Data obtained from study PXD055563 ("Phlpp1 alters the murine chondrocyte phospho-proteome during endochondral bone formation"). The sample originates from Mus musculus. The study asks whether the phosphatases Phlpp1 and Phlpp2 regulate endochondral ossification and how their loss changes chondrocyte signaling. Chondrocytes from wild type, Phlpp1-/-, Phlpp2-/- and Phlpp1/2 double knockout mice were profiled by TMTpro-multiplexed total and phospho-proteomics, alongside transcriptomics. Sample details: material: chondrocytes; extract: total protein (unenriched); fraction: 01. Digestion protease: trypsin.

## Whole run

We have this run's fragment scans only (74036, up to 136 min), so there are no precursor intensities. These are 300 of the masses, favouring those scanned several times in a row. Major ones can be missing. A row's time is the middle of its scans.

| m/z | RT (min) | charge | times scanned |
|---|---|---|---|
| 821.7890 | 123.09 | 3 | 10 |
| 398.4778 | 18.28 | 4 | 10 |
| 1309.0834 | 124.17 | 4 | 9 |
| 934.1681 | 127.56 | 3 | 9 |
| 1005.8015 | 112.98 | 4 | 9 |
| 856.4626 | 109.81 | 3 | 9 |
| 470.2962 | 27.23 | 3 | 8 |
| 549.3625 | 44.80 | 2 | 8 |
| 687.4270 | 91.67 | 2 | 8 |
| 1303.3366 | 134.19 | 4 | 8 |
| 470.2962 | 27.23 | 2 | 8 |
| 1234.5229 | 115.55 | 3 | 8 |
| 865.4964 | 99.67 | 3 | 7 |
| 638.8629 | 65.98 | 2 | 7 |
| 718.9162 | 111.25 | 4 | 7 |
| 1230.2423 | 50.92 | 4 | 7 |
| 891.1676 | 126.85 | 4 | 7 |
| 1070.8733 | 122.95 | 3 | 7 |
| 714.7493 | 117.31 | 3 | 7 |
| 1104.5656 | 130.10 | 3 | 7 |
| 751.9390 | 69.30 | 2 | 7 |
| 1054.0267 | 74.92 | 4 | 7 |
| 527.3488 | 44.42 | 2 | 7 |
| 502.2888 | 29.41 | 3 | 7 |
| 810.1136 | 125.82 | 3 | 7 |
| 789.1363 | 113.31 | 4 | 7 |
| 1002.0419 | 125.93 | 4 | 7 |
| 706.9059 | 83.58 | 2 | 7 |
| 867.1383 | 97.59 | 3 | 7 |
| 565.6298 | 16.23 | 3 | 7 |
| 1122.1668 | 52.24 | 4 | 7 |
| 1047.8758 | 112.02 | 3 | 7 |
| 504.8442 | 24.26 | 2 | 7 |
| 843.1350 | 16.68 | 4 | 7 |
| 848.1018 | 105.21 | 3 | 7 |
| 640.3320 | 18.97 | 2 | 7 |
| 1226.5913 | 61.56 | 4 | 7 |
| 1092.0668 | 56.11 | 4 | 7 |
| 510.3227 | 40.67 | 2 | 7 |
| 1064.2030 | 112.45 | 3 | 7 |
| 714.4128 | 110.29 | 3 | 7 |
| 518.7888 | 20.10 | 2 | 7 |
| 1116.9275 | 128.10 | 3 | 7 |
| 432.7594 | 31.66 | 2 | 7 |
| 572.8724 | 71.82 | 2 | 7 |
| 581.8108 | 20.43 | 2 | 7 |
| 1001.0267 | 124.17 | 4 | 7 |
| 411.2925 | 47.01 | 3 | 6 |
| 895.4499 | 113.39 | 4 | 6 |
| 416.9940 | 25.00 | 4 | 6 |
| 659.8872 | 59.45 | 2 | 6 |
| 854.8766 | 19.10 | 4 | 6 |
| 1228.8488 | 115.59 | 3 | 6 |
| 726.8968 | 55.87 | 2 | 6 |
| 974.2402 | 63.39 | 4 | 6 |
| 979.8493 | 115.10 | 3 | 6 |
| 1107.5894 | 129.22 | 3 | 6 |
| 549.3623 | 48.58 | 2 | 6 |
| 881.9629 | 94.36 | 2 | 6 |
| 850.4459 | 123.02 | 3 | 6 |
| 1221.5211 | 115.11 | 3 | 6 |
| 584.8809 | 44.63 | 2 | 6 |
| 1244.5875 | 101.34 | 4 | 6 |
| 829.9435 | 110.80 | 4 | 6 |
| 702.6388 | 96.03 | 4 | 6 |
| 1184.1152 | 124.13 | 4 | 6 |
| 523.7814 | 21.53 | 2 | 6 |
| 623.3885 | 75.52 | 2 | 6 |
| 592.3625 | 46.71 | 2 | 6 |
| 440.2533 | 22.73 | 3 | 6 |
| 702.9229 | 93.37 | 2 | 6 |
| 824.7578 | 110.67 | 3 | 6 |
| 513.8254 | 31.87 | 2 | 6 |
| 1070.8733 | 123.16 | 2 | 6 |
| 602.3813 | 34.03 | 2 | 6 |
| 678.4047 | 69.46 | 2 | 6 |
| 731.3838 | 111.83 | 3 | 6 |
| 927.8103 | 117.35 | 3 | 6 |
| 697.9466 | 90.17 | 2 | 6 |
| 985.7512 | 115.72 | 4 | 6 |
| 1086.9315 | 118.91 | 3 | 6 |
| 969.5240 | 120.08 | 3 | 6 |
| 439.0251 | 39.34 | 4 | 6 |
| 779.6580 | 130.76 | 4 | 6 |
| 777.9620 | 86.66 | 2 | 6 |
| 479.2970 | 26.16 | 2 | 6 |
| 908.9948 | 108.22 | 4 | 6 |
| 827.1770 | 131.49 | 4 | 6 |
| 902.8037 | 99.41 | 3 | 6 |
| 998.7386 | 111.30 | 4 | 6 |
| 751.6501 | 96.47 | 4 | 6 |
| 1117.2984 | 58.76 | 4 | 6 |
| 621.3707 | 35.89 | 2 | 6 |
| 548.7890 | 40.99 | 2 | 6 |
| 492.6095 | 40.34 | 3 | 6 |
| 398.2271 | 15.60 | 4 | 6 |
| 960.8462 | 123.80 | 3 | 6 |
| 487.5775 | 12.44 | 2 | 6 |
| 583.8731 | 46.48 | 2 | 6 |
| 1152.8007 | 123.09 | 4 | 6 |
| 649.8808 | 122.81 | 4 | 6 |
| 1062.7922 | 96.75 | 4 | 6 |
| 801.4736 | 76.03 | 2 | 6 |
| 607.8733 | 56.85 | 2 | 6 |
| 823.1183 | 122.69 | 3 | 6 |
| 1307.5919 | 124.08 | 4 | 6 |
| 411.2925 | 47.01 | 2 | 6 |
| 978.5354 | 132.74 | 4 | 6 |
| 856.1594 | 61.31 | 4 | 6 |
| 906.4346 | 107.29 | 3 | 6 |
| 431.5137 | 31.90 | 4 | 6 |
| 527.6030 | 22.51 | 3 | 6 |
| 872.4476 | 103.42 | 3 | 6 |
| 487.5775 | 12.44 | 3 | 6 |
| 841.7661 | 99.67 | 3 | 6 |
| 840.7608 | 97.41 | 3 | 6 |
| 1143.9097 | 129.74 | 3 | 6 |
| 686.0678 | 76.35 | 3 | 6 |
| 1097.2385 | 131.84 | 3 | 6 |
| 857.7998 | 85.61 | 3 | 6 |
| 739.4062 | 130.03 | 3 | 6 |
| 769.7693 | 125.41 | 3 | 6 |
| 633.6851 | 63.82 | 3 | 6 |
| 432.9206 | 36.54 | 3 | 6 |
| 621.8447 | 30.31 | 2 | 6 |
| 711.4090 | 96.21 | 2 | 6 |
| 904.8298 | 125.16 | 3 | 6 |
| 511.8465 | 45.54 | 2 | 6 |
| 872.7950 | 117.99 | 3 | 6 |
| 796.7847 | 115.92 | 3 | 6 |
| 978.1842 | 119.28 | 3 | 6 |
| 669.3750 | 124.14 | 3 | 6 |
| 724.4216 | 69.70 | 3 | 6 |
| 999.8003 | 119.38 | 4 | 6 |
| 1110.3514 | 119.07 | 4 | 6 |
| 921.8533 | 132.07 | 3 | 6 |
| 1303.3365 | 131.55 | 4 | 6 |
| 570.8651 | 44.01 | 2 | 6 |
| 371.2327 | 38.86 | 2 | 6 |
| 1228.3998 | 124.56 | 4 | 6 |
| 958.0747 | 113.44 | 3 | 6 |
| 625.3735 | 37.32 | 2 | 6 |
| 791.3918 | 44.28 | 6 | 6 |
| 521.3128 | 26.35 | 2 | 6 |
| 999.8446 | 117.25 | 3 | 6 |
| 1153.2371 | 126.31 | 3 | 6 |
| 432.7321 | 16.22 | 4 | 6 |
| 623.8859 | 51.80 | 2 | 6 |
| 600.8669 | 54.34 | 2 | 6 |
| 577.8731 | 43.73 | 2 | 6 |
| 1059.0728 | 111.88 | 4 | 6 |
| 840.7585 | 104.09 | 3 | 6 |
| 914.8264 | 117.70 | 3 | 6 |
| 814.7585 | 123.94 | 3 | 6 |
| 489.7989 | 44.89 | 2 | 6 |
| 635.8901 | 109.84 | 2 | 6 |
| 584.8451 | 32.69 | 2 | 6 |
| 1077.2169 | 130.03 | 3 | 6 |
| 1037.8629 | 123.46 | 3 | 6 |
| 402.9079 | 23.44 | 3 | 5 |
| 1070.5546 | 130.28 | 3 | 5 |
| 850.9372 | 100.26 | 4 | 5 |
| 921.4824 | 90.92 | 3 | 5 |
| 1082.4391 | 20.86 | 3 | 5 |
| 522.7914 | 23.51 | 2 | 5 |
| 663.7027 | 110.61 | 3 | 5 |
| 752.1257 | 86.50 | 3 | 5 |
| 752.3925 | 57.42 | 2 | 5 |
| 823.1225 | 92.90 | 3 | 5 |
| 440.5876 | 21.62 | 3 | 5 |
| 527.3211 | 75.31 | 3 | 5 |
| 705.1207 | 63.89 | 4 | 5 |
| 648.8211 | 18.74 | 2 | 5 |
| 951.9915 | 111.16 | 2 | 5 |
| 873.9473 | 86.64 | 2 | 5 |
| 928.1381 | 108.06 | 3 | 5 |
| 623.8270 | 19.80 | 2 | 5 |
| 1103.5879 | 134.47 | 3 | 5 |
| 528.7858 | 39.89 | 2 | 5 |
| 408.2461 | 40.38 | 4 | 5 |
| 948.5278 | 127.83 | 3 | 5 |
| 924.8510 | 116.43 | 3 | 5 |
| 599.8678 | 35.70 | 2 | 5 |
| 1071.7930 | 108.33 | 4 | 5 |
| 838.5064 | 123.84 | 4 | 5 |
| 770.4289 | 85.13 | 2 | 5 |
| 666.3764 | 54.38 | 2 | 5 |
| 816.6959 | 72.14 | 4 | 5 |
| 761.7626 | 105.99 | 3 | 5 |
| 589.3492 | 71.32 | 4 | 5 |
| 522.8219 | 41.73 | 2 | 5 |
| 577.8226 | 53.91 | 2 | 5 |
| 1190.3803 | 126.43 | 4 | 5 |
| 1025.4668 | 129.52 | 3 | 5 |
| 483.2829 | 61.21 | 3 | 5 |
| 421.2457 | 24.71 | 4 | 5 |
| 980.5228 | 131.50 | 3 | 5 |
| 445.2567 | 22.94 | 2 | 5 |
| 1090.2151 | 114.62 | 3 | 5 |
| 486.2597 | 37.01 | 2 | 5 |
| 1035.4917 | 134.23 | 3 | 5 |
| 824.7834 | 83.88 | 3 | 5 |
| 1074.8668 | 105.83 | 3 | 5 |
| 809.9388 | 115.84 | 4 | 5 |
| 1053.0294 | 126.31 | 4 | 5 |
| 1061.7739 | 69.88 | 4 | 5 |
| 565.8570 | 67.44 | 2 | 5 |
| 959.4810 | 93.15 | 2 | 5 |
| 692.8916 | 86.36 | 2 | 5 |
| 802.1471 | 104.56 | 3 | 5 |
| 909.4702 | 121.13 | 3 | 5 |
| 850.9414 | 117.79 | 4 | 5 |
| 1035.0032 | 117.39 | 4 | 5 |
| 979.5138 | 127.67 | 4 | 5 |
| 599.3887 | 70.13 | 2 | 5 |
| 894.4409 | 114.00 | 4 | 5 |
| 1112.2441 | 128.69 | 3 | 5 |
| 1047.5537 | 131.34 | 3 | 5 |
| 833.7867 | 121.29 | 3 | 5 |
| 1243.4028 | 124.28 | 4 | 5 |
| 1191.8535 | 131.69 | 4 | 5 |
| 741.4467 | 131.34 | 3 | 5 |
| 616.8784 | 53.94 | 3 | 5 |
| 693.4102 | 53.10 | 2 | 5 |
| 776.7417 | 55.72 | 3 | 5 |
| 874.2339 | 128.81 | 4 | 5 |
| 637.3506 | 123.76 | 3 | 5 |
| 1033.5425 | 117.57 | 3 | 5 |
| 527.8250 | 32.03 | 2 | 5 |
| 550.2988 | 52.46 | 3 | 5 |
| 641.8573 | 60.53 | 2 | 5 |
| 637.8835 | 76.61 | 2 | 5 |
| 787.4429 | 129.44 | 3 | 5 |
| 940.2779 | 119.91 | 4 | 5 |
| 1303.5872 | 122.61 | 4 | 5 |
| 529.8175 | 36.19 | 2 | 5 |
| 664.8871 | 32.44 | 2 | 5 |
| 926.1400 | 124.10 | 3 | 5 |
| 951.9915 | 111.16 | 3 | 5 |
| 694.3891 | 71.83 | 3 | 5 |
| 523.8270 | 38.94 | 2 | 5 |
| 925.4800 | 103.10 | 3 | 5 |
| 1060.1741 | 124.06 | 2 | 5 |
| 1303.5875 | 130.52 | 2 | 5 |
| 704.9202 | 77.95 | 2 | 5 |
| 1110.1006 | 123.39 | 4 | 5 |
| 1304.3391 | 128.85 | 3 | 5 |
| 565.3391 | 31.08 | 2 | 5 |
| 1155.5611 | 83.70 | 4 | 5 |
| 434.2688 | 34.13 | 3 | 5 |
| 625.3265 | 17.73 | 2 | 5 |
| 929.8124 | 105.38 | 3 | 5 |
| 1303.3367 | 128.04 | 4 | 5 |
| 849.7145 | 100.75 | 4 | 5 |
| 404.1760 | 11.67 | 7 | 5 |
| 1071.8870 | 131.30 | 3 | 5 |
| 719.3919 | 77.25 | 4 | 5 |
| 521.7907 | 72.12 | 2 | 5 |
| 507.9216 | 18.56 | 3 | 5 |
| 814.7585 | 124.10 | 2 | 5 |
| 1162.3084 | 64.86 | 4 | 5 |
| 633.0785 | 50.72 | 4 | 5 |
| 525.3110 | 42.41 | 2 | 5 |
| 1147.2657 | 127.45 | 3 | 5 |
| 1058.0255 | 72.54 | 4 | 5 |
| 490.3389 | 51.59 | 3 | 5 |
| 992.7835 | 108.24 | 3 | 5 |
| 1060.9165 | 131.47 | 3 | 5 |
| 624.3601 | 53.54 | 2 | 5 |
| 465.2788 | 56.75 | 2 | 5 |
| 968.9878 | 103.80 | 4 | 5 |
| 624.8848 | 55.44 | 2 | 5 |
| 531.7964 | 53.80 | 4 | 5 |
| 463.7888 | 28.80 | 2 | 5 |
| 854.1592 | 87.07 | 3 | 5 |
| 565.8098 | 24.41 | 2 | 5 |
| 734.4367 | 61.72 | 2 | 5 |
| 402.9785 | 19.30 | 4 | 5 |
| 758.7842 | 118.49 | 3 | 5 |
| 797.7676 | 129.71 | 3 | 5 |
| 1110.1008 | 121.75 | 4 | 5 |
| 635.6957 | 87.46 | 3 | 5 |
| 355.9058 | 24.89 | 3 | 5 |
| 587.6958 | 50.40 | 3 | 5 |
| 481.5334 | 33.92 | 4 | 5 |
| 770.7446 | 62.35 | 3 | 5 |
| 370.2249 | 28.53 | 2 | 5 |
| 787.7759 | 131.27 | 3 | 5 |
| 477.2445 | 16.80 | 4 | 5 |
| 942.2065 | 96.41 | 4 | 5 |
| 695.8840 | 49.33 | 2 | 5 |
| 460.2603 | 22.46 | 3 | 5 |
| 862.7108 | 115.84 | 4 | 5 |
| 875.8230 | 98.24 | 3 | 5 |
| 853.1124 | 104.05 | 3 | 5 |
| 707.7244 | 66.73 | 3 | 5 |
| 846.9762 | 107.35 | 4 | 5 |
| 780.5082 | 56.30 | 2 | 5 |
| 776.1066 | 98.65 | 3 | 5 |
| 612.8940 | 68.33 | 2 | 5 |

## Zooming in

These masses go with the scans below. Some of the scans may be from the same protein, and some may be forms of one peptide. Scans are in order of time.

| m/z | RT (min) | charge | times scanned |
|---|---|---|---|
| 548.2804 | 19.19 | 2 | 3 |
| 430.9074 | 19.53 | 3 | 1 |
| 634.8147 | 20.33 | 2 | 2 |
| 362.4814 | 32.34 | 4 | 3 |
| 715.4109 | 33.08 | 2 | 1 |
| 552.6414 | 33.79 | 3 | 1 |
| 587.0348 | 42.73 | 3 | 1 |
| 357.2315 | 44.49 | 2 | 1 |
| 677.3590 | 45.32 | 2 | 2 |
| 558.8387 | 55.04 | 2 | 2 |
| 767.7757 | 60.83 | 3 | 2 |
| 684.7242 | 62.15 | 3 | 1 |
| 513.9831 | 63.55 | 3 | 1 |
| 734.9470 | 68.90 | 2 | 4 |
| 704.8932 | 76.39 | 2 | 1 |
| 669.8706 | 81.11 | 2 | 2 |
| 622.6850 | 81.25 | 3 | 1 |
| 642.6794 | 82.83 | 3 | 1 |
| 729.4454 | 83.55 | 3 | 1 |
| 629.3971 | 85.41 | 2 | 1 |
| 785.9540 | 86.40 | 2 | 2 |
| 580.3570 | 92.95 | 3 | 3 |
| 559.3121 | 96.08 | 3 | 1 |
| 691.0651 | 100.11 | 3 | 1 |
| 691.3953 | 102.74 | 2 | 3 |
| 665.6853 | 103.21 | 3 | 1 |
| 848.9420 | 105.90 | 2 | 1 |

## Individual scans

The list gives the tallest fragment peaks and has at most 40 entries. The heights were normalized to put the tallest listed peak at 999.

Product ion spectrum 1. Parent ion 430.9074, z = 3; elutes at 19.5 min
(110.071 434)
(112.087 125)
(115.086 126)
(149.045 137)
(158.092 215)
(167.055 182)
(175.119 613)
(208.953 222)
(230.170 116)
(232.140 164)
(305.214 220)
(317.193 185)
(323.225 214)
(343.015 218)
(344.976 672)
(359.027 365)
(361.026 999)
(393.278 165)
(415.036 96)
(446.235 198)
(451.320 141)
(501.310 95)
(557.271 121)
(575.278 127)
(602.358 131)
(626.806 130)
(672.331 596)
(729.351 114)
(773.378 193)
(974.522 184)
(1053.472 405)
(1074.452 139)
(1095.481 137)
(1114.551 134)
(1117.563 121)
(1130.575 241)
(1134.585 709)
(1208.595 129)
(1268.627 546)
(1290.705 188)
Proposed sequence: (+304.21)-GRTPEEAAR
Confidence: secure, 99%
Protein: Ubiquitin carboxyl-terminal hydrolase MINDY-3 (Mindy3, Q9CV28)
Interpreted peaks: 175.119 = y1+, 317.193 = y3+, 446.235 = y4+, 575.278 = y5+, 672.331 = y6+, 773.378 = y7+, 974.522 = b6+, 158.092 = y1-NH3+, 557.271 = y5-H2O+, 501.310 = b2-NH3+, 602.358 = b3-NH3+, 1290.705 = prec+, 112.087 = imm(R-NH3), 305.214 = tag ion

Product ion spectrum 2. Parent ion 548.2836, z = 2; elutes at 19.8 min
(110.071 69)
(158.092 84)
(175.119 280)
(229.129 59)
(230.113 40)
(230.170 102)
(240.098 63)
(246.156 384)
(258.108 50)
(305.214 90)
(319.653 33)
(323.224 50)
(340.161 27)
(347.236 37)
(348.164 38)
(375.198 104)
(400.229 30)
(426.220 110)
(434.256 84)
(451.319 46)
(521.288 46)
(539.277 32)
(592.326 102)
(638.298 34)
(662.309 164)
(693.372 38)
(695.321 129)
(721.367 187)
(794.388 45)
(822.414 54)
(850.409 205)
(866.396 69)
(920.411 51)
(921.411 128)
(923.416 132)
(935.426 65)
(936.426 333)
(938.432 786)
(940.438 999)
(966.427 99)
Proposed sequence: (+304.21)-ESAEEAR
Confidence: secure, 99%
Protein: Golgb1 protein (Golgb1, B2RWW2)
Interpreted peaks: 175.119 = y1+, 246.156 = y2+, 375.198 = y3+, 662.309 = y6+, 434.256 = b1+, 521.288 = b2+, 592.326 = b3+, 721.367 = b4+, 850.409 = b5+, 158.092 = y1-NH3+, 229.129 = y2-NH3+, 693.372 = a4+, 822.414 = a5+, 539.277 = prec-H2O++, 305.214 = tag ion

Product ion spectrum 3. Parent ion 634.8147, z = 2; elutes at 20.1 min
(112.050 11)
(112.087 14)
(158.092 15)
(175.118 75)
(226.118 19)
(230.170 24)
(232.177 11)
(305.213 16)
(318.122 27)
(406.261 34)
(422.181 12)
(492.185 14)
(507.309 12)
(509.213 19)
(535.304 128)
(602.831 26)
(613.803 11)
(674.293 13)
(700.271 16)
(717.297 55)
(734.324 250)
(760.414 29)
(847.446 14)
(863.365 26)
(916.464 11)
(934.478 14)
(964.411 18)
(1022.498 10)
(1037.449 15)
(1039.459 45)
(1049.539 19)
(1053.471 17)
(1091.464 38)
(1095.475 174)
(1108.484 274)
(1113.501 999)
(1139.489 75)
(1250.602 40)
Proposed sequence: (+304.21)-TEPQSSC(+57.02)R
Confidence: secure, 99%
Protein: Putative E3 ubiquitin-protein ligase UBR7 (Ubr7, Q8BU04)
Interpreted peaks: 175.118 = y1+, 422.181 = y3+, 509.213 = y4+, 734.324 = y6+, 863.365 = y7+, 406.261 = b1+, 535.304 = b2+, 760.414 = b4+, 847.446 = b5+, 934.478 = b6+, 158.092 = y1-NH3+, 318.122 = y2-NH3+, 492.185 = y4-NH3+, 717.297 = y6-NH3+, 916.464 = b6-H2O+, 507.309 = a2+, 112.087 = imm(R-NH3), 305.213 = tag ion

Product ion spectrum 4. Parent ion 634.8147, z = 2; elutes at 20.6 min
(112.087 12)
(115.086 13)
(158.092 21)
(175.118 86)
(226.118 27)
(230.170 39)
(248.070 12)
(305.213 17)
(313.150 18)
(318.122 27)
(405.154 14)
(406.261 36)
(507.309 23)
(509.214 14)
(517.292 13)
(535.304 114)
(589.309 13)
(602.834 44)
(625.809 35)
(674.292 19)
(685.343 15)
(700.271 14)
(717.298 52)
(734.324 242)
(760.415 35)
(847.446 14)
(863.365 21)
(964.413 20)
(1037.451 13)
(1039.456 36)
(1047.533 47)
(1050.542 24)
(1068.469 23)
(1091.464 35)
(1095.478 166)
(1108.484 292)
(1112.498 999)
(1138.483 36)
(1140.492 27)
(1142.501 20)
Same precursor as scan 3. Recurring here: scan 3's b1+, b2+, b4+, b5+, y1+, y4+, y6+ and y7+.
Proposed sequence: (+304.21)-TEPQSSC(+57.02)R
Confidence: secure, 99%
Protein: Putative E3 ubiquitin-protein ligase UBR7 (Ubr7, Q8BU04)
Interpreted peaks: 175.118 = y1+, 509.214 = y4+, 734.324 = y6+, 863.365 = y7+, 406.261 = b1+, 535.304 = b2+, 760.415 = b4+, 847.446 = b5+, 158.092 = y1-NH3+, 318.122 = y2-NH3+, 405.154 = y3-NH3+, 717.298 = y6-NH3+, 517.292 = b2-H2O+, 507.309 = a2+, 625.809 = prec-H2O++, 313.150 = int PQS, 112.087 = imm(R-NH3), 305.213 = tag ion

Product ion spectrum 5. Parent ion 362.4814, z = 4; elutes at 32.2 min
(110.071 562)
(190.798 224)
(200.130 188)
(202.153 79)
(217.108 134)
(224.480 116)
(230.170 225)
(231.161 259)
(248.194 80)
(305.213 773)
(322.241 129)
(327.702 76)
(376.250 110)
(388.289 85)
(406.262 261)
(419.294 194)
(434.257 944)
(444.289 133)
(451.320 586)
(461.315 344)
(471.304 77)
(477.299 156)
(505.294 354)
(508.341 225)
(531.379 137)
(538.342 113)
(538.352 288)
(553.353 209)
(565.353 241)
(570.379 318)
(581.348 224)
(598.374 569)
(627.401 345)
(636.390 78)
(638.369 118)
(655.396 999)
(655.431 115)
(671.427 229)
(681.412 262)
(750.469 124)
Proposed sequence: (+304.21)-RHTPLSK(+304.21)
Confidence: probable, 95%
Protein: Small ubiquitin-related modifier 3 (Sumo3, Q9Z172) (or a close relative)
Interpreted peaks: 451.320 = y1+, 538.352 = y2+, 461.315 = b1+, 231.161 = b1++, 598.374 = b2+, 200.130 = b2+++, 581.348 = b2-NH3+, 681.412 = b3-H2O+, 570.379 = a2+, 671.427 = a3+, 110.071 = imm(H), 305.213 = tag ion

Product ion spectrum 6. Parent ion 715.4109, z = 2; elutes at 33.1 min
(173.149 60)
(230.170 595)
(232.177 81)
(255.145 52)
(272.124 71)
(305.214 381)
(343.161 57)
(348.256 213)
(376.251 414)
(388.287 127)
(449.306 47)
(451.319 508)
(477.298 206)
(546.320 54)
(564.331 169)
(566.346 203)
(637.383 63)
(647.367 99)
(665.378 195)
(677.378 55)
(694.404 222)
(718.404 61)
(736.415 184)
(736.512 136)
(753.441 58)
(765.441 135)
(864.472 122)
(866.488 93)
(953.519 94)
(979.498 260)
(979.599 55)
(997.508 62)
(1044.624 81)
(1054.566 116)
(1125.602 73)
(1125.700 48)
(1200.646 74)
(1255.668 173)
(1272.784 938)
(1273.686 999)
Proposed sequence: (+304.21)-ATSTAQDK(+304.21)
Confidence: secure, 99%
Protein: Vasorin (Vasn, Q9CZT5)
Interpreted peaks: 451.319 = y1+, 566.346 = y2+, 694.404 = y3+, 765.441 = y4+, 866.488 = y5+, 953.519 = y6+, 1054.566 = y7+, 376.251 = b1+, 477.298 = b2+, 564.331 = b3+, 665.378 = b4+, 736.415 = b5+, 864.472 = b6+, 979.498 = b7+, 677.378 = y3-NH3+, 546.320 = b3-H2O+, 647.367 = b4-H2O+, 718.404 = b5-H2O+, 348.256 = a1+, 449.306 = a2+, 637.383 = a4+, 305.214 = tag ion

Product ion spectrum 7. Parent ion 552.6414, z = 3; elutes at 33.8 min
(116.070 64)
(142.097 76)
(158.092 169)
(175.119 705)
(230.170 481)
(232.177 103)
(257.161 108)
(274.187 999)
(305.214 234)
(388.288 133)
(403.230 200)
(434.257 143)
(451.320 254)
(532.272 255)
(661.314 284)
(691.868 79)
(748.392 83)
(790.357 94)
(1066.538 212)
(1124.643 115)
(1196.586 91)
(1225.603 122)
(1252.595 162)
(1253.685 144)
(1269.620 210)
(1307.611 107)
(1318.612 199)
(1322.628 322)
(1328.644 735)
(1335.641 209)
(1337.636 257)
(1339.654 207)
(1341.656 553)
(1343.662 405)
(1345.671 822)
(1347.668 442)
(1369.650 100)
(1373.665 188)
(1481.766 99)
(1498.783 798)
Proposed sequence: (+304.21)-EK(+304.21)EEEEVR
Confidence: secure, 99%
Protein: DnaJ homolog subfamily C member 2 (Dnajc2, P54103)
Interpreted peaks: 175.119 = y1+, 274.187 = y2+, 403.230 = y3+, 532.272 = y4+, 661.314 = y5+, 790.357 = y6+, 434.257 = b1+, 1124.643 = b4+, 1253.685 = b5+, 691.868 = b6++, 158.092 = y1-NH3+, 257.161 = y2-NH3+, 305.214 = tag ion

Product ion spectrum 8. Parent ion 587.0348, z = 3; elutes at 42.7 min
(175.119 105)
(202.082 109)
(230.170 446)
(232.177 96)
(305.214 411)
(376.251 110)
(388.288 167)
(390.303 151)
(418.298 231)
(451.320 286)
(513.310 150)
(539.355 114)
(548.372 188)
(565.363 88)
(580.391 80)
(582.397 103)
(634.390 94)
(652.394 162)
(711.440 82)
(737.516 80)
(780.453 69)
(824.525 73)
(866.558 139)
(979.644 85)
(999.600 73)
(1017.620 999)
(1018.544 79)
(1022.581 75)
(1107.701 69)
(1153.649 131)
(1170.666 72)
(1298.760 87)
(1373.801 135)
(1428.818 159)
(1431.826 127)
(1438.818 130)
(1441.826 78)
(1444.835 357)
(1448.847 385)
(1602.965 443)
Proposed sequence: (+304.21)-K(+304.21)ELQSNK(+304.21)
Confidence: secure, 99%
Protein: Golgb1 protein (Golgb1, B2RWW2)
Interpreted peaks: 451.320 = y1+, 565.363 = y2+, 652.394 = y3+, 780.453 = y4+, 1022.581 = y6+, 737.516 = b1+, 866.558 = b2+, 979.644 = b3+, 1107.701 = b4+, 634.390 = y3-H2O+, 305.214 = tag ion

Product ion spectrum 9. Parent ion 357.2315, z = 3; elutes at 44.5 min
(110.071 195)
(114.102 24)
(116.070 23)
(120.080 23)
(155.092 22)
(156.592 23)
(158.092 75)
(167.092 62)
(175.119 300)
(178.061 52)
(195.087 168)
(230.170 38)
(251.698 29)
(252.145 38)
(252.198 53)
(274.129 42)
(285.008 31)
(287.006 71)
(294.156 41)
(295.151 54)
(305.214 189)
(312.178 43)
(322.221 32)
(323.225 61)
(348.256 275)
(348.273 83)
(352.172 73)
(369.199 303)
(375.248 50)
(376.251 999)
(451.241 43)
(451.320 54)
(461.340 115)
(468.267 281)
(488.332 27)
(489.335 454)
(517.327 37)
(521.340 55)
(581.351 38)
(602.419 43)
Proposed sequence: (+304.21)-ALIVGHR
Confidence: secure, 99%
Protein: Large ribosomal subunit protein uL14m (Mrpl14, Q9D1I6)
Interpreted peaks: 175.119 = y1+, 312.178 = y2+, 156.592 = y2++, 369.199 = y3+, 468.267 = y4+, 581.351 = y5+, 376.251 = b1+, 489.335 = b2+, 602.419 = b3+, 158.092 = y1-NH3+, 295.151 = y2-NH3+, 352.172 = y3-NH3+, 451.241 = y4-NH3+, 348.256 = a1+, 461.340 = a2+, 167.092 = int GH-CO, 195.087 = int GH, 294.156 = int VGH, 110.071 = imm(H), 305.214 = tag ion

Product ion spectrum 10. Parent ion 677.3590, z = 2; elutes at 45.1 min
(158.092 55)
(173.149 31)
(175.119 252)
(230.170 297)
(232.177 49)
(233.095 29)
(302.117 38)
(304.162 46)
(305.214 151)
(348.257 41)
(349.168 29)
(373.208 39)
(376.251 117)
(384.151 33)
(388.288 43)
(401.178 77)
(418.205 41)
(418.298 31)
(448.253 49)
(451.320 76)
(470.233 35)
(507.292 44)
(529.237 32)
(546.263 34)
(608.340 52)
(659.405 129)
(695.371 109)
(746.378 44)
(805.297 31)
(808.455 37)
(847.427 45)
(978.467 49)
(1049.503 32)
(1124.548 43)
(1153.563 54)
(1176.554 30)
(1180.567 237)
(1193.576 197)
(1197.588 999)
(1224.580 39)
Proposed sequence: (+304.21)-AMTSLQNER
Confidence: secure, 99%
Protein: Golgb1 protein (Golgb1, B2RWW2)
Interpreted peaks: 175.119 = y1+, 304.162 = y2+, 418.205 = y3+, 546.263 = y4+, 746.378 = y6+, 847.427 = y7+, 978.467 = y8+, 376.251 = b1+, 507.292 = b2+, 608.340 = b3+, 695.371 = b4+, 808.455 = b5+, 158.092 = y1-NH3+, 401.178 = y3-NH3+, 529.237 = y4-NH3+, 348.257 = a1+, 305.214 = tag ion

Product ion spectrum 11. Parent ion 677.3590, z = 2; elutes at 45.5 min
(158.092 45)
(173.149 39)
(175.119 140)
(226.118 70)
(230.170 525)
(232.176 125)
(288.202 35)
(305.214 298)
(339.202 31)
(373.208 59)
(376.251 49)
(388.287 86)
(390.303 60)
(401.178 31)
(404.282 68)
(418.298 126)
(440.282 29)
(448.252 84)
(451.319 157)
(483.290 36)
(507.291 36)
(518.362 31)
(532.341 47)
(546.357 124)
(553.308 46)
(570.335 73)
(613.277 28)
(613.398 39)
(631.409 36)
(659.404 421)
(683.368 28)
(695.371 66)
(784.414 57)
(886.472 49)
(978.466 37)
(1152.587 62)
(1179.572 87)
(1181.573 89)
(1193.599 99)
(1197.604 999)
Same precursor as scan 10 and at about the same time. Recurring here: that scan's b1+, b2+, b4+, y1+ and y8+.
Proposed sequence: (+304.21)-AMTSLQNER
Confidence: probable, 90%
Protein: Golgb1 protein (Golgb1, B2RWW2)
Interpreted peaks: 175.119 = y1+, 978.466 = y8+, 376.251 = b1+, 507.291 = b2+, 695.371 = b4+, 158.092 = y1-NH3+, 401.178 = y3-NH3+, 305.214 = tag ion

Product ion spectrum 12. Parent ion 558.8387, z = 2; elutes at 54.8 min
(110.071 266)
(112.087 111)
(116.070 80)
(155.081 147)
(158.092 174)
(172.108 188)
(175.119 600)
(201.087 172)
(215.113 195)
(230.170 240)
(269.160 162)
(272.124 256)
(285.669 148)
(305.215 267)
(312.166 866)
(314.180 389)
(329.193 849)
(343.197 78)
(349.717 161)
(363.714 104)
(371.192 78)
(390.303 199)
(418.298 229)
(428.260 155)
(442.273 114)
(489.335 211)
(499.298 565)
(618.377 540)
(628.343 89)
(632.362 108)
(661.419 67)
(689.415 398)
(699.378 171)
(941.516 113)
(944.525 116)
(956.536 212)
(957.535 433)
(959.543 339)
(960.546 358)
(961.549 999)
Proposed sequence: (+304.21)-IAEAVPGR
Confidence: secure, 99%
Protein: DnaJ homolog subfamily C member 2 (Dnajc2, P54103)
Interpreted peaks: 175.119 = y1+, 329.193 = y3+, 428.260 = y4+, 499.298 = y5+, 628.343 = y6+, 699.378 = y7+, 418.298 = b1+, 489.335 = b2+, 618.377 = b3+, 689.415 = b4+, 158.092 = y1-NH3+, 215.113 = y2-NH3+, 312.166 = y3-NH3+, 390.303 = a1+, 661.419 = a4+, 155.081 = int PG, 201.087 = int AE, 272.124 = int AEA, 371.192 = int AEAV, 112.087 = imm(R-NH3), 305.215 = tag ion

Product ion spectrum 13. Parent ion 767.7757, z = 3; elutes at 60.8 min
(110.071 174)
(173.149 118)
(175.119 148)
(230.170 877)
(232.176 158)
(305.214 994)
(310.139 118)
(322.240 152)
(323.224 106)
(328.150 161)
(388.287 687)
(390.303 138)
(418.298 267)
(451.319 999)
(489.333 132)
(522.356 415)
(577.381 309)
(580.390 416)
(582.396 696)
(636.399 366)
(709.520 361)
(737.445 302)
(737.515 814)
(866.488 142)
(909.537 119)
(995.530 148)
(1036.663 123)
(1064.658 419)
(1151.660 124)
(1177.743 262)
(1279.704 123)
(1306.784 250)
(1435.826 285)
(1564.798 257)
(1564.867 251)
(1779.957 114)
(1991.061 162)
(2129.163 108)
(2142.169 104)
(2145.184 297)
Proposed sequence: (+304.21)-K(+304.21)PTELEEETNAK(+304.21)
Confidence: secure, 99%
Protein: Golgb1 protein (Golgb1, B2RWW2)
Interpreted peaks: 451.319 = y1+, 522.356 = y2+, 636.399 = y3+, 737.445 = y4+, 866.488 = y5+, 995.530 = y6+, 1564.798 = y11+, 737.515 = b1+, 1064.658 = b4+, 1177.743 = b5+, 1306.784 = b6+, 1435.826 = b7+, 1564.867 = b8+, 1779.957 = b10+, 709.520 = a1+, 1036.663 = a4+, 310.139 = int PTE-H2O, 328.150 = int PTE, 305.214 = tag ion

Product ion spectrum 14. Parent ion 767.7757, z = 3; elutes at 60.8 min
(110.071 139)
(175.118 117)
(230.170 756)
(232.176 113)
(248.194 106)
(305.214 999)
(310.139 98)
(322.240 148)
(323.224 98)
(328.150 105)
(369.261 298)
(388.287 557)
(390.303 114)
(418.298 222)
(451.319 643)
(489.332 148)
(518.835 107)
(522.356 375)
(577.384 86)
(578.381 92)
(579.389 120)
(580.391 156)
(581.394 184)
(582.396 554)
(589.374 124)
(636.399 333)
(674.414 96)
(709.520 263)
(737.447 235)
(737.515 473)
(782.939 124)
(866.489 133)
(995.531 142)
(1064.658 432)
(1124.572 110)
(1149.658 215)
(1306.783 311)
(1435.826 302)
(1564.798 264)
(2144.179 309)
The same precursor as scan 13 and at about the same time. Recurring here: that scan's b7+, y1+, y2+, y3+, y4+, y5+, y6+ and y11+.
Proposed sequence: (+304.21)-K(+304.21)PTELEEETNAK(+304.21)
Confidence: secure, 99%
Protein: Golgb1 protein (Golgb1, B2RWW2)
Interpreted peaks: 451.319 = y1+, 522.356 = y2+, 636.399 = y3+, 737.447 = y4+, 866.489 = y5+, 995.531 = y6+, 1124.572 = y7+, 1564.798 = y11+, 737.515 = b1+, 369.261 = b1++, 1064.658 = b4+, 589.374 = b5++, 1306.783 = b6+, 1435.826 = b7+, 782.939 = b8++, 709.520 = a1+, 310.139 = int PTE-H2O, 328.150 = int PTE, 305.214 = tag ion

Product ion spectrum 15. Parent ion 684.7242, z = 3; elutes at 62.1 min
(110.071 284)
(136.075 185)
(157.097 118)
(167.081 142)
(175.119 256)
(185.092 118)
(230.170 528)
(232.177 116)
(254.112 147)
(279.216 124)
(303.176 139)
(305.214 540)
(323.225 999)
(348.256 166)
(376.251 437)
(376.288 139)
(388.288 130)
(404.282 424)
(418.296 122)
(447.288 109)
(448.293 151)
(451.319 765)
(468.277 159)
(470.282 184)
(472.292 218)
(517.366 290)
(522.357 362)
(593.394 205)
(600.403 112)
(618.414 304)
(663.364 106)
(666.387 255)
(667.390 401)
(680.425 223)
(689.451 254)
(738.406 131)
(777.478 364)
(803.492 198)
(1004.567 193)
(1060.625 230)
Proposed sequence: (+304.21)-VLTANSNPSSPSAAK(+304.21)
Confidence: secure, 99%
Protein: MRG/MORF4L-binding protein (Mrgbp, Q9DAT2)
Interpreted peaks: 451.319 = y1+, 522.357 = y2+, 593.394 = y3+, 680.425 = y4+, 777.478 = y5+, 404.282 = b1+, 517.366 = b2+, 618.414 = b3+, 689.451 = b4+, 803.492 = b5+, 1004.567 = b7+, 600.403 = b3-H2O+, 376.288 = a1+, 305.214 = tag ion

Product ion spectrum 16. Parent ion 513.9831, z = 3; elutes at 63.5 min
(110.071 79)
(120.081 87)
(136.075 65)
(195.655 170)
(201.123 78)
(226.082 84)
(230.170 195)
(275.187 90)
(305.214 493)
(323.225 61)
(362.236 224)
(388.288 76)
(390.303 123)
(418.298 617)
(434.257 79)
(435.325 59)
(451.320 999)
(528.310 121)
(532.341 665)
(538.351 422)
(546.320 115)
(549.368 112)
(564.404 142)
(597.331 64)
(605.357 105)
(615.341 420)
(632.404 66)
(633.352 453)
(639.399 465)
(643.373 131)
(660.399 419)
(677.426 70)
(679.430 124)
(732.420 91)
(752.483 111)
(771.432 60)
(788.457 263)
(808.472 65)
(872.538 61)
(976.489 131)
Proposed sequence: (+304.21)-LNQQLTSK(+304.21)
Confidence: secure, 99%
Protein: Golgb1 protein (Golgb1, B2RWW2)
Interpreted peaks: 451.320 = y1+, 538.351 = y2+, 639.399 = y3+, 752.483 = y4+, 418.298 = b1+, 532.341 = b2+, 660.399 = b3+, 788.457 = b4+, 643.373 = b3-NH3+, 771.432 = b4-NH3+, 390.303 = a1+, 632.404 = a3+, 305.214 = tag ion

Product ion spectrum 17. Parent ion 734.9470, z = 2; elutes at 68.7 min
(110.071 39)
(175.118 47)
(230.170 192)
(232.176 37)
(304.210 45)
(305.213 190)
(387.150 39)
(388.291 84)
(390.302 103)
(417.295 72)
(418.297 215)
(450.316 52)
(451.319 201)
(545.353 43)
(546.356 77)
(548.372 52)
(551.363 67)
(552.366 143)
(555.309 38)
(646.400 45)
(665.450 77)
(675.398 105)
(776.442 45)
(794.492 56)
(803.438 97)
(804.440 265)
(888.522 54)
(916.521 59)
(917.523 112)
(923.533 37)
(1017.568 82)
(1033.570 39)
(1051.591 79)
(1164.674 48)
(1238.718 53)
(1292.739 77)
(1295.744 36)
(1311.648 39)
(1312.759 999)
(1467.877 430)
Proposed sequence: (+304.21)-LQEEITK(+304.21)
Confidence: probable, 95%
Protein: Ubiquitin carboxyl-terminal hydrolase 14 (Usp14, Q9JMA1) (or a close relative)
Interpreted peaks: 451.319 = y1+, 552.366 = y2+, 665.450 = y3+, 794.492 = y4+, 923.533 = y5+, 1051.591 = y6+, 418.297 = b1+, 546.356 = b2+, 675.398 = b3+, 804.440 = b4+, 917.523 = b5+, 390.302 = a1+, 776.442 = a4+, 387.150 = int QEE, 305.213 = tag ion

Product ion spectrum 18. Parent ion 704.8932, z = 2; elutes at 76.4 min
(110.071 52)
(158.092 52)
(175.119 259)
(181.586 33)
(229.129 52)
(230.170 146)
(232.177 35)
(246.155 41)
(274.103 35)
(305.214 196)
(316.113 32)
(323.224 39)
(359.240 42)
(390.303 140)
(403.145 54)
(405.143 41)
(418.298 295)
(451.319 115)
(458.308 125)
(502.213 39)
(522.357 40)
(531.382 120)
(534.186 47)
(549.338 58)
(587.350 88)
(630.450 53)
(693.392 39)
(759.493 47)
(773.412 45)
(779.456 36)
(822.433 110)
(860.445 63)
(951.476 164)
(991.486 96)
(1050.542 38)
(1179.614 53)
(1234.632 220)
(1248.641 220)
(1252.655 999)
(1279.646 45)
Proposed sequence: (+304.21)-IMSGEEVLAR
Confidence: secure, 99%
Protein: Oxysterol-binding protein-related protein 5 (Osbpl5, Q9ER64)
Interpreted peaks: 175.119 = y1+, 246.155 = y2+, 359.240 = y3+, 458.308 = y4+, 587.350 = y5+, 773.412 = y7+, 860.445 = y8+, 991.486 = y9+, 418.298 = b1+, 549.338 = b2+, 693.392 = b4+, 822.433 = b5+, 951.476 = b6+, 1050.542 = b7+, 158.092 = y1-NH3+, 229.129 = y2-NH3+, 390.303 = a1+, 274.103 = int SGE, 316.113 = int GEE, 403.145 = int SGEE, 405.143 = int MSGE, 305.214 = tag ion

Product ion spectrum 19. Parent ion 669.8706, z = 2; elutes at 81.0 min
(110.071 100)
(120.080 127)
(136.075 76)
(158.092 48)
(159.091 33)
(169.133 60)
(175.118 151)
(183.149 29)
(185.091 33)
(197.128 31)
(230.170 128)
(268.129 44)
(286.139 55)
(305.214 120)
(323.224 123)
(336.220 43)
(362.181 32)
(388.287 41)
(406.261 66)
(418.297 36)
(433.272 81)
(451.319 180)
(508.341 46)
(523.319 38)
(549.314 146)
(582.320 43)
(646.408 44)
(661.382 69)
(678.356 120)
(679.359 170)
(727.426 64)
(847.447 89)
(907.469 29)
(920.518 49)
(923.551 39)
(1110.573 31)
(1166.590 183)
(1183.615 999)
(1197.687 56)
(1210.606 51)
Proposed sequence: (+304.21)-QLDEGLFGR
Confidence: secure, 99%
Protein: Vasorin (Vasn, Q9CZT5)
Interpreted peaks: 175.118 = y1+, 549.314 = y5+, 678.356 = y6+, 433.272 = b1+, 661.382 = b3+, 847.447 = b5+, 158.092 = y1-NH3+, 362.181 = y3-NH3+, 120.080 = imm(F), 305.214 = tag ion

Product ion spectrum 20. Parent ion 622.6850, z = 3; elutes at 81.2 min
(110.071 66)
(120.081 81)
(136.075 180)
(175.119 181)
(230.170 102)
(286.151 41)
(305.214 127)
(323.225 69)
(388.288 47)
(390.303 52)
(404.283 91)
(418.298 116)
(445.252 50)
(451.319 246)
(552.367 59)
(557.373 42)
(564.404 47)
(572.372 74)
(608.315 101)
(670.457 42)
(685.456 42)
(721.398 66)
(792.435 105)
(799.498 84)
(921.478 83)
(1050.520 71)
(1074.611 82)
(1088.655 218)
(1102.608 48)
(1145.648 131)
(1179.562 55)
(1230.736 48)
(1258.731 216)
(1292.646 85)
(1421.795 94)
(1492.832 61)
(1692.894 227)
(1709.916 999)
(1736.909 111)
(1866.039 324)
Proposed sequence: (+304.21)-LRLEEEALYAAQR
Confidence: secure, 99%
Protein: AP1AR (Ap1ar, E9PYF7)
Interpreted peaks: 175.119 = y1+, 445.252 = y4+, 608.315 = y5+, 721.398 = y6+, 792.435 = y7+, 921.478 = y8+, 1050.520 = y9+, 1179.562 = y10+, 1292.646 = y11+, 418.298 = b1+, 1074.611 = b6+, 1145.648 = b7+, 1258.731 = b8+, 1421.795 = b9+, 1492.832 = b10+, 286.151 = y2-NH3+, 557.373 = b2-NH3+, 670.457 = b3-NH3+, 799.498 = b4-NH3+, 390.303 = a1+, 1230.736 = a8+, 1866.039 = prec+, 136.075 = imm(Y), 305.214 = tag ion

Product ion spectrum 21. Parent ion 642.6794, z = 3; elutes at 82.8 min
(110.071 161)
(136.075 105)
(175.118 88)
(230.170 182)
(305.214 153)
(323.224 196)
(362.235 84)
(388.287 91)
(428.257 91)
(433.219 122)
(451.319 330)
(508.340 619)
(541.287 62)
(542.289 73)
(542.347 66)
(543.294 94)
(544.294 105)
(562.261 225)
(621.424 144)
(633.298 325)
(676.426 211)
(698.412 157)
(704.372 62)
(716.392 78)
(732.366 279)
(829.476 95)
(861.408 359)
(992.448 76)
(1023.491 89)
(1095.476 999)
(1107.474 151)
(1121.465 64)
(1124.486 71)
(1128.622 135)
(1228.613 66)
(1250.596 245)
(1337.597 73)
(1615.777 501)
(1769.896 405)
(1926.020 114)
Proposed sequence: (+304.21)-GPPLWEEDPGAK(+304.21), carrying a sodium ion in place of a proton (+21.982 Da) at an undetermined site
Confidence: uncertain, 40%
Other contenders: anything else [uncertain, 60%]
Protein: Protein disulfide-isomerase A5 (Pdia5, Q921X9), if the peptide is right
Interpreted peaks: 451.319 = y1+, 676.426 = y4+, 362.235 = b1+, 1250.596 = b8+, 1926.020 = prec+, 305.214 = tag ion

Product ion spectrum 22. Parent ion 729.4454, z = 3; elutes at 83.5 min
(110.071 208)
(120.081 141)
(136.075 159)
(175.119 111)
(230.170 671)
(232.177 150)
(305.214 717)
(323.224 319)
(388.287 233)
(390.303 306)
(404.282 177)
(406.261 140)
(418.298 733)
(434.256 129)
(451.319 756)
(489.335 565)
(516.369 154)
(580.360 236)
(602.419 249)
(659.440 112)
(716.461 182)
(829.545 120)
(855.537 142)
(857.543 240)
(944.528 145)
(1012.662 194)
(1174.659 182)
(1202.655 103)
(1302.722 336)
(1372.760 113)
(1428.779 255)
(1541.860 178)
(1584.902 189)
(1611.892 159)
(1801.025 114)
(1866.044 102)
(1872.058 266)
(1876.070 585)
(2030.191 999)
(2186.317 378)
Proposed sequence: (+304.21)-LALGGLTEDK(+304.21)EK(+304.21)
Confidence: secure, 99%
Protein: Golgb1 protein (Golgb1, B2RWW2)
Interpreted peaks: 451.319 = y1+, 580.360 = y2+, 1012.662 = y3+, 1584.902 = y9+, 418.298 = b1+, 489.335 = b2+, 602.419 = b3+, 659.440 = b4+, 716.461 = b5+, 829.545 = b6+, 1174.659 = b9+, 390.303 = a1+, 2186.317 = prec+, 305.214 = tag ion

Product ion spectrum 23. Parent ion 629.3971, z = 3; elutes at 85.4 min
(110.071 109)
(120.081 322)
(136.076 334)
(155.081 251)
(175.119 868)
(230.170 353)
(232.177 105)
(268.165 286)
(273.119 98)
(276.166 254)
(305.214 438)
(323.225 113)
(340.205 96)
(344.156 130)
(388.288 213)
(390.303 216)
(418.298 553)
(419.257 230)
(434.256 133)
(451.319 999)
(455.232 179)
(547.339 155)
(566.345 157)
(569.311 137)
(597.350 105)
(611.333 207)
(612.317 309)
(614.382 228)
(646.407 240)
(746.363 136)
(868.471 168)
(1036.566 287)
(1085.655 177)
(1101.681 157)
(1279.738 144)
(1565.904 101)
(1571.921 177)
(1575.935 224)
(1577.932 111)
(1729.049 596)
Proposed sequence: (+304.21)-ILDLEK(+304.21)DK(+304.21)
Confidence: probable, 95%
Protein: Golgb1 protein (Golgb1, B2RWW2)
Interpreted peaks: 451.319 = y1+, 566.345 = y2+, 418.298 = b1+, 646.407 = b3+, 390.303 = a1+, 305.214 = tag ion

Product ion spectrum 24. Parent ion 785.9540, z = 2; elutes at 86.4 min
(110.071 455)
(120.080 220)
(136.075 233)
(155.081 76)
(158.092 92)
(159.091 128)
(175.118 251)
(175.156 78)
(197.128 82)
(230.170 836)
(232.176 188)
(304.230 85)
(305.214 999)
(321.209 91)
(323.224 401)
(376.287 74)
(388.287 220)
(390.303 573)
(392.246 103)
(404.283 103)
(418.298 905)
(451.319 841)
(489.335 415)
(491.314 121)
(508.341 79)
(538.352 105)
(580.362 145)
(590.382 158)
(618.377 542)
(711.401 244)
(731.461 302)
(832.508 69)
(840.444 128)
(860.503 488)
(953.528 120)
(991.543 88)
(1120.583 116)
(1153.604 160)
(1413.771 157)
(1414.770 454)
Proposed sequence: (+304.21)-IAELEMEK(+304.21)
Confidence: secure, 99%
Protein: Golgb1 protein (Golgb1, B2RWW2)
Interpreted peaks: 451.319 = y1+, 580.362 = y2+, 711.401 = y3+, 840.444 = y4+, 953.528 = y5+, 1153.604 = y7+, 418.298 = b1+, 489.335 = b2+, 618.377 = b3+, 731.461 = b4+, 860.503 = b5+, 991.543 = b6+, 1120.583 = b7+, 390.303 = a1+, 590.382 = a3+, 832.508 = a5+, 305.214 = tag ion

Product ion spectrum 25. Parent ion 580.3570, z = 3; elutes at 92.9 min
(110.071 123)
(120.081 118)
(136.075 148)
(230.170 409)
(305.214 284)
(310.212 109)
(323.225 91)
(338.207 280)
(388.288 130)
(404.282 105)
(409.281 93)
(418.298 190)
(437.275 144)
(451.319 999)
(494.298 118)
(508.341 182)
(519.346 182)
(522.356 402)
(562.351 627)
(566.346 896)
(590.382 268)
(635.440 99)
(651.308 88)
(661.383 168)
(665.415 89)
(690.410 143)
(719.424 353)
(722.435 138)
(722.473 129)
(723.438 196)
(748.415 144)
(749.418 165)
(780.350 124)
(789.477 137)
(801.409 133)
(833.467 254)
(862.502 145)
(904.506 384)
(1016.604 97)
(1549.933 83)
Proposed sequence: (+304.21)-LTAENALSLAK(+304.21)
Confidence: secure, 99%
Protein: Golgb1 protein (Golgb1, B2RWW2)
Interpreted peaks: 451.319 = y1+, 522.356 = y2+, 635.440 = y3+, 722.473 = y4+, 661.383 = y10++, 418.298 = b1+, 519.346 = b2+, 590.382 = b3+, 719.424 = b4+, 833.467 = b5+, 904.506 = b6+, 409.281 = y5-H2O++, 305.214 = tag ion

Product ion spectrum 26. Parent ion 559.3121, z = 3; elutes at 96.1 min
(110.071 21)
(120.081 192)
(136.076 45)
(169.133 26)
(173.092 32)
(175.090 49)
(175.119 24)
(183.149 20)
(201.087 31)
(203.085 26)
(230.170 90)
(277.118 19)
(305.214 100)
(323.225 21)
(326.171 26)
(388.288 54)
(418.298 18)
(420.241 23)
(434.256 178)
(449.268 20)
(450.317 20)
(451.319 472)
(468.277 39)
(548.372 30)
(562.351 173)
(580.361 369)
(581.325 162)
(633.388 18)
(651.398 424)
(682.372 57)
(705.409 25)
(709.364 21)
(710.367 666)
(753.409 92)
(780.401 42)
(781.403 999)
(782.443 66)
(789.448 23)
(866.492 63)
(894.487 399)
Proposed sequence: (+304.21)-EFEALMAEK(+304.21)
Confidence: secure, 99%
Protein: Golgb1 protein (Golgb1, B2RWW2)
Interpreted peaks: 451.319 = y1+, 580.361 = y2+, 651.398 = y3+, 782.443 = y4+, 434.256 = b1+, 581.325 = b2+, 710.367 = b3+, 781.403 = b4+, 894.487 = b5+, 562.351 = y2-H2O+, 633.388 = y3-H2O+, 682.372 = a3+, 753.409 = a4+, 866.492 = a5+, 173.092 = int EA-CO, 175.090 = int MA-CO, 201.087 = int EA, 203.085 = int MA, 277.118 = int FE, 120.081 = imm(F), 305.214 = tag ion

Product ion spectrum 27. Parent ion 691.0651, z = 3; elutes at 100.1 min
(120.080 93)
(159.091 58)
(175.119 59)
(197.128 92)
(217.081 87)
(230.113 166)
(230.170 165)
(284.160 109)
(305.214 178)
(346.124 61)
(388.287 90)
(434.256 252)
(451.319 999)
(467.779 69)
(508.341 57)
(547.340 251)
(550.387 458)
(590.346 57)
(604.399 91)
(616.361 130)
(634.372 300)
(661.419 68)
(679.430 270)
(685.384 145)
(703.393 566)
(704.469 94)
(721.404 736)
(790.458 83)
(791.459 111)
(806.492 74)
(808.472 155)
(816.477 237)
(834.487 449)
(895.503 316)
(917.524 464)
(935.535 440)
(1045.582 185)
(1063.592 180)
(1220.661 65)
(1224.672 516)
Proposed sequence: (+304.21)-EISSLTQLSEEVK(+304.21)
Confidence: secure, 99%
Protein: Golgb1 protein (Golgb1, B2RWW2)
Interpreted peaks: 451.319 = y1+, 550.387 = y2+, 679.430 = y3+, 808.472 = y4+, 895.503 = y5+, 434.256 = b1+, 547.340 = b2+, 634.372 = b3+, 721.404 = b4+, 834.487 = b5+, 935.535 = b6+, 1063.592 = b7+, 661.419 = y3-H2O+, 790.458 = y4-H2O+, 1220.661 = y8-NH3+, 616.361 = b3-H2O+, 703.393 = b4-H2O+, 816.477 = b5-H2O+, 917.524 = b6-H2O+, 1045.582 = b7-H2O+, 806.492 = a5+, 685.384 = prec-NH3+++, 217.081 = int SE, 230.113 = int TQ, 346.124 = int SEE, 305.214 = tag ion

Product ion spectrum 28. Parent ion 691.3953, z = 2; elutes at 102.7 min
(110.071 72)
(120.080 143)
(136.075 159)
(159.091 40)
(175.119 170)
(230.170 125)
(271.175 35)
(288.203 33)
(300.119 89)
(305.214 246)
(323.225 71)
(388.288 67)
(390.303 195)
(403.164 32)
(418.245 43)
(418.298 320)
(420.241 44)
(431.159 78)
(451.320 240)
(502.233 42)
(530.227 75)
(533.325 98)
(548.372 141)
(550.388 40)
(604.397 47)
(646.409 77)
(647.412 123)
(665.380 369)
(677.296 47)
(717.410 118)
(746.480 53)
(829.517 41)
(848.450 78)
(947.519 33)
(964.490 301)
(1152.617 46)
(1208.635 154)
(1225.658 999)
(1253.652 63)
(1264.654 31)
Proposed sequence: (+304.21)-IPSDMVFLR
Confidence: secure, 99%
Protein: Probable phospholipid-transporting ATPase IIB (Atp9b, P98195)
Interpreted peaks: 175.119 = y1+, 288.203 = y2+, 665.380 = y5+, 964.490 = y8+, 418.298 = b1+, 717.410 = b4+, 848.450 = b5+, 947.519 = b6+, 271.175 = y2-NH3+, 418.245 = y3-NH3+, 390.303 = a1+, 300.119 = int PSD, 431.159 = int PSDM, 530.227 = int PSDMV, 677.296 = int PSDMVF, 120.080 = imm(F), 305.214 = tag ion

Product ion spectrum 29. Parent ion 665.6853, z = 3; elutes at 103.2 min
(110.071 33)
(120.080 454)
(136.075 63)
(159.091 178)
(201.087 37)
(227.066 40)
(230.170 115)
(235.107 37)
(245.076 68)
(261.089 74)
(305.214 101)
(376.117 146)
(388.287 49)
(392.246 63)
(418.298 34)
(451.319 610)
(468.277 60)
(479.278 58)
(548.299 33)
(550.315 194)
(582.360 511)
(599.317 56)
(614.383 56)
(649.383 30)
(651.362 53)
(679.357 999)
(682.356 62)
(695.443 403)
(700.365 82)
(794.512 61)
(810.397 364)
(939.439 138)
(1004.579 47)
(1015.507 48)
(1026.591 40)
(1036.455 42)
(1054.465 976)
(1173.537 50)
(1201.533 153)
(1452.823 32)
Proposed sequence: (+304.21)-SSAEMEDFVLMK(+304.21)
Confidence: secure, 99%
Protein: Golgb1 protein (Golgb1, B2RWW2)
Interpreted peaks: 451.319 = y1+, 582.360 = y2+, 695.443 = y3+, 794.512 = y4+, 392.246 = b1+, 479.278 = b2+, 550.315 = b3+, 679.357 = b4+, 810.397 = b5+, 939.439 = b6+, 1054.465 = b7+, 1201.533 = b8+, 1036.455 = b7-H2O+, 651.362 = a4+, 1173.537 = a8+, 201.087 = int AE, 227.066 = int ED-H2O, 245.076 = int ED, 261.089 = int EM, 376.117 = int MED, 120.080 = imm(F), 305.214 = tag ion

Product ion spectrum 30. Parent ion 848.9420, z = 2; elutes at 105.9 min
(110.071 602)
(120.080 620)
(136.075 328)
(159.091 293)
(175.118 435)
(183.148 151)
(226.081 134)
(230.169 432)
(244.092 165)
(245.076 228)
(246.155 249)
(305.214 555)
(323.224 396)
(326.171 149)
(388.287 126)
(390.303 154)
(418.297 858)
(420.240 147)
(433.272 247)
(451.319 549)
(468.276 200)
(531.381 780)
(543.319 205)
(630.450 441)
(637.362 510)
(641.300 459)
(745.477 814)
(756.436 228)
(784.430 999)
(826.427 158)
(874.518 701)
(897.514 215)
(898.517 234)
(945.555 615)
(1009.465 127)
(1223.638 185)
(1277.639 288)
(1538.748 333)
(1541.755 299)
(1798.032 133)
Proposed sequence: (+304.21)-DAATYWPLNWR
Confidence: probable, 90%
Protein: Putative E3 ubiquitin-protein ligase UBR7 (Ubr7, Q8BU04)
Interpreted peaks: 175.118 = y1+, 1277.639 = y10+, 420.240 = b1+, 826.427 = b5+, 136.075 = imm(Y), 159.091 = imm(W), 305.214 = tag ion
Probable second peptide in the scan: (+304.21)-QFGFIVLTTSAGIM(+15.99)DHEEAR (3+), giving 246.155 = y2+, 637.362 = b3+, 641.300 = y5+, 784.430 = b4+, 897.514 = b5+

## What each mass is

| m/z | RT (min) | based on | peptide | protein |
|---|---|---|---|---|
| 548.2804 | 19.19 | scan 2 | (+304.21)-ESAEEAR | Golgb1 |
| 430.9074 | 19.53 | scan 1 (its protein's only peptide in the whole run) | (+304.21)-GRTPEEAAR | Mindy3 (rests on one peptide) |
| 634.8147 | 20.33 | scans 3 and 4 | (+304.21)-TEPQSSC(+57.02)R | Ubr7 |
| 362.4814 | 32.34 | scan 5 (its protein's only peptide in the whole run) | (+304.21)-RHTPLSK(+304.21) | Sumo3 (or a close relative) (rests on one peptide) |
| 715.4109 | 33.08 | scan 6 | (+304.21)-ATSTAQDK(+304.21) | Vasn |
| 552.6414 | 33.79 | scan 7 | (+304.21)-EK(+304.21)EEEEVR | Dnajc2 |
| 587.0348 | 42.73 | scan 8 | (+304.21)-K(+304.21)ELQSNK(+304.21) | Golgb1 |
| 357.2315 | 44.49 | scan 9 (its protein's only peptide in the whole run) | (+304.21)-ALIVGHR | Mrpl14 (rests on one peptide) |
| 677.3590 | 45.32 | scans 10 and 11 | (+304.21)-AMTSLQNER | Golgb1 |
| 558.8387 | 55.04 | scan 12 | (+304.21)-IAEAVPGR | Dnajc2 |
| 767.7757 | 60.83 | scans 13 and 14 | (+304.21)-K(+304.21)PTELEEETNAK(+304.21) | Golgb1 |
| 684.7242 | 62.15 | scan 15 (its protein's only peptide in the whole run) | (+304.21)-VLTANSNPSSPSAAK(+304.21) | Mrgbp (rests on one peptide) |
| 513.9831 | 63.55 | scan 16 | (+304.21)-LNQQLTSK(+304.21) | Golgb1 |
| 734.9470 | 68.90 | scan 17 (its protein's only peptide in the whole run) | (+304.21)-LQEEITK(+304.21) | Usp14 (or a close relative) (rests on one peptide) |
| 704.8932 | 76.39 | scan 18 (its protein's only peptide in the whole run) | (+304.21)-IMSGEEVLAR | Osbpl5 (rests on one peptide) |
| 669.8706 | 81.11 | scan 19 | (+304.21)-QLDEGLFGR | Vasn |
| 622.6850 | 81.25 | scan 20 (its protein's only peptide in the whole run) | (+304.21)-LRLEEEALYAAQR | Ap1ar (rests on one peptide) |
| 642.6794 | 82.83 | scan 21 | (+304.21)-GPPLWEEDPGAK(+304.21) and a sodium ion in place of a proton (+21.982 Da), position not fixed by the fragments (only a guess) | Pdia5, if the peptide is right |
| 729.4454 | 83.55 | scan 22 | (+304.21)-LALGGLTEDK(+304.21)EK(+304.21) | Golgb1 |
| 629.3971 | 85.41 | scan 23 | (+304.21)-ILDLEK(+304.21)DK(+304.21) | Golgb1 |
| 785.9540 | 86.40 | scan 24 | (+304.21)-IAELEMEK(+304.21) | Golgb1 |
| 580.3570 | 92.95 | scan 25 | (+304.21)-LTAENALSLAK(+304.21) | Golgb1 |
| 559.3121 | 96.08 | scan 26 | (+304.21)-EFEALMAEK(+304.21) | Golgb1 |
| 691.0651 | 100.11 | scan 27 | (+304.21)-EISSLTQLSEEVK(+304.21) | Golgb1 |
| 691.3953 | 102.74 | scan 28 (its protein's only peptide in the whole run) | (+304.21)-IPSDMVFLR | Atp9b (rests on one peptide) |
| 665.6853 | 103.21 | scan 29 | (+304.21)-SSAEMEDFVLMK(+304.21) | Golgb1 |
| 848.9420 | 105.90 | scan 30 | (+304.21)-DAATYWPLNWR | Ubr7 |

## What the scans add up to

- Scans 2, 8, 10, 11, 13, 14, 16, 22, 23, 24, 25, 26, 27 and 29: 12 peptides of Golgb1 protein (Golgb1, B2RWW2). These scans cover residues 181-192, 718-737, 1160-1167, 1456-1467, 1563-1574, 1729-1737, 1837-1844, 2091-2097, 2785-2792, 2816-2824 and 3144-3154 of its 3238 residues.
- Scans 3, 4 and 30: 2 peptides of Putative E3 ubiquitin-protein ligase UBR7 (Ubr7, Q8BU04). These scans cover residues 280-287 and 300-310 of its 425 residues.
- Scans 6 and 19: 2 peptides of Vasorin (Vasn, Q9CZT5). These scans cover residues 207-215 and 605-612 of its 673 residues.
- Scans 7 and 12: 2 peptides of DnaJ homolog subfamily C member 2 (Dnajc2, P54103). These scans cover residues 325-332 and 580-587 of its 621 residues.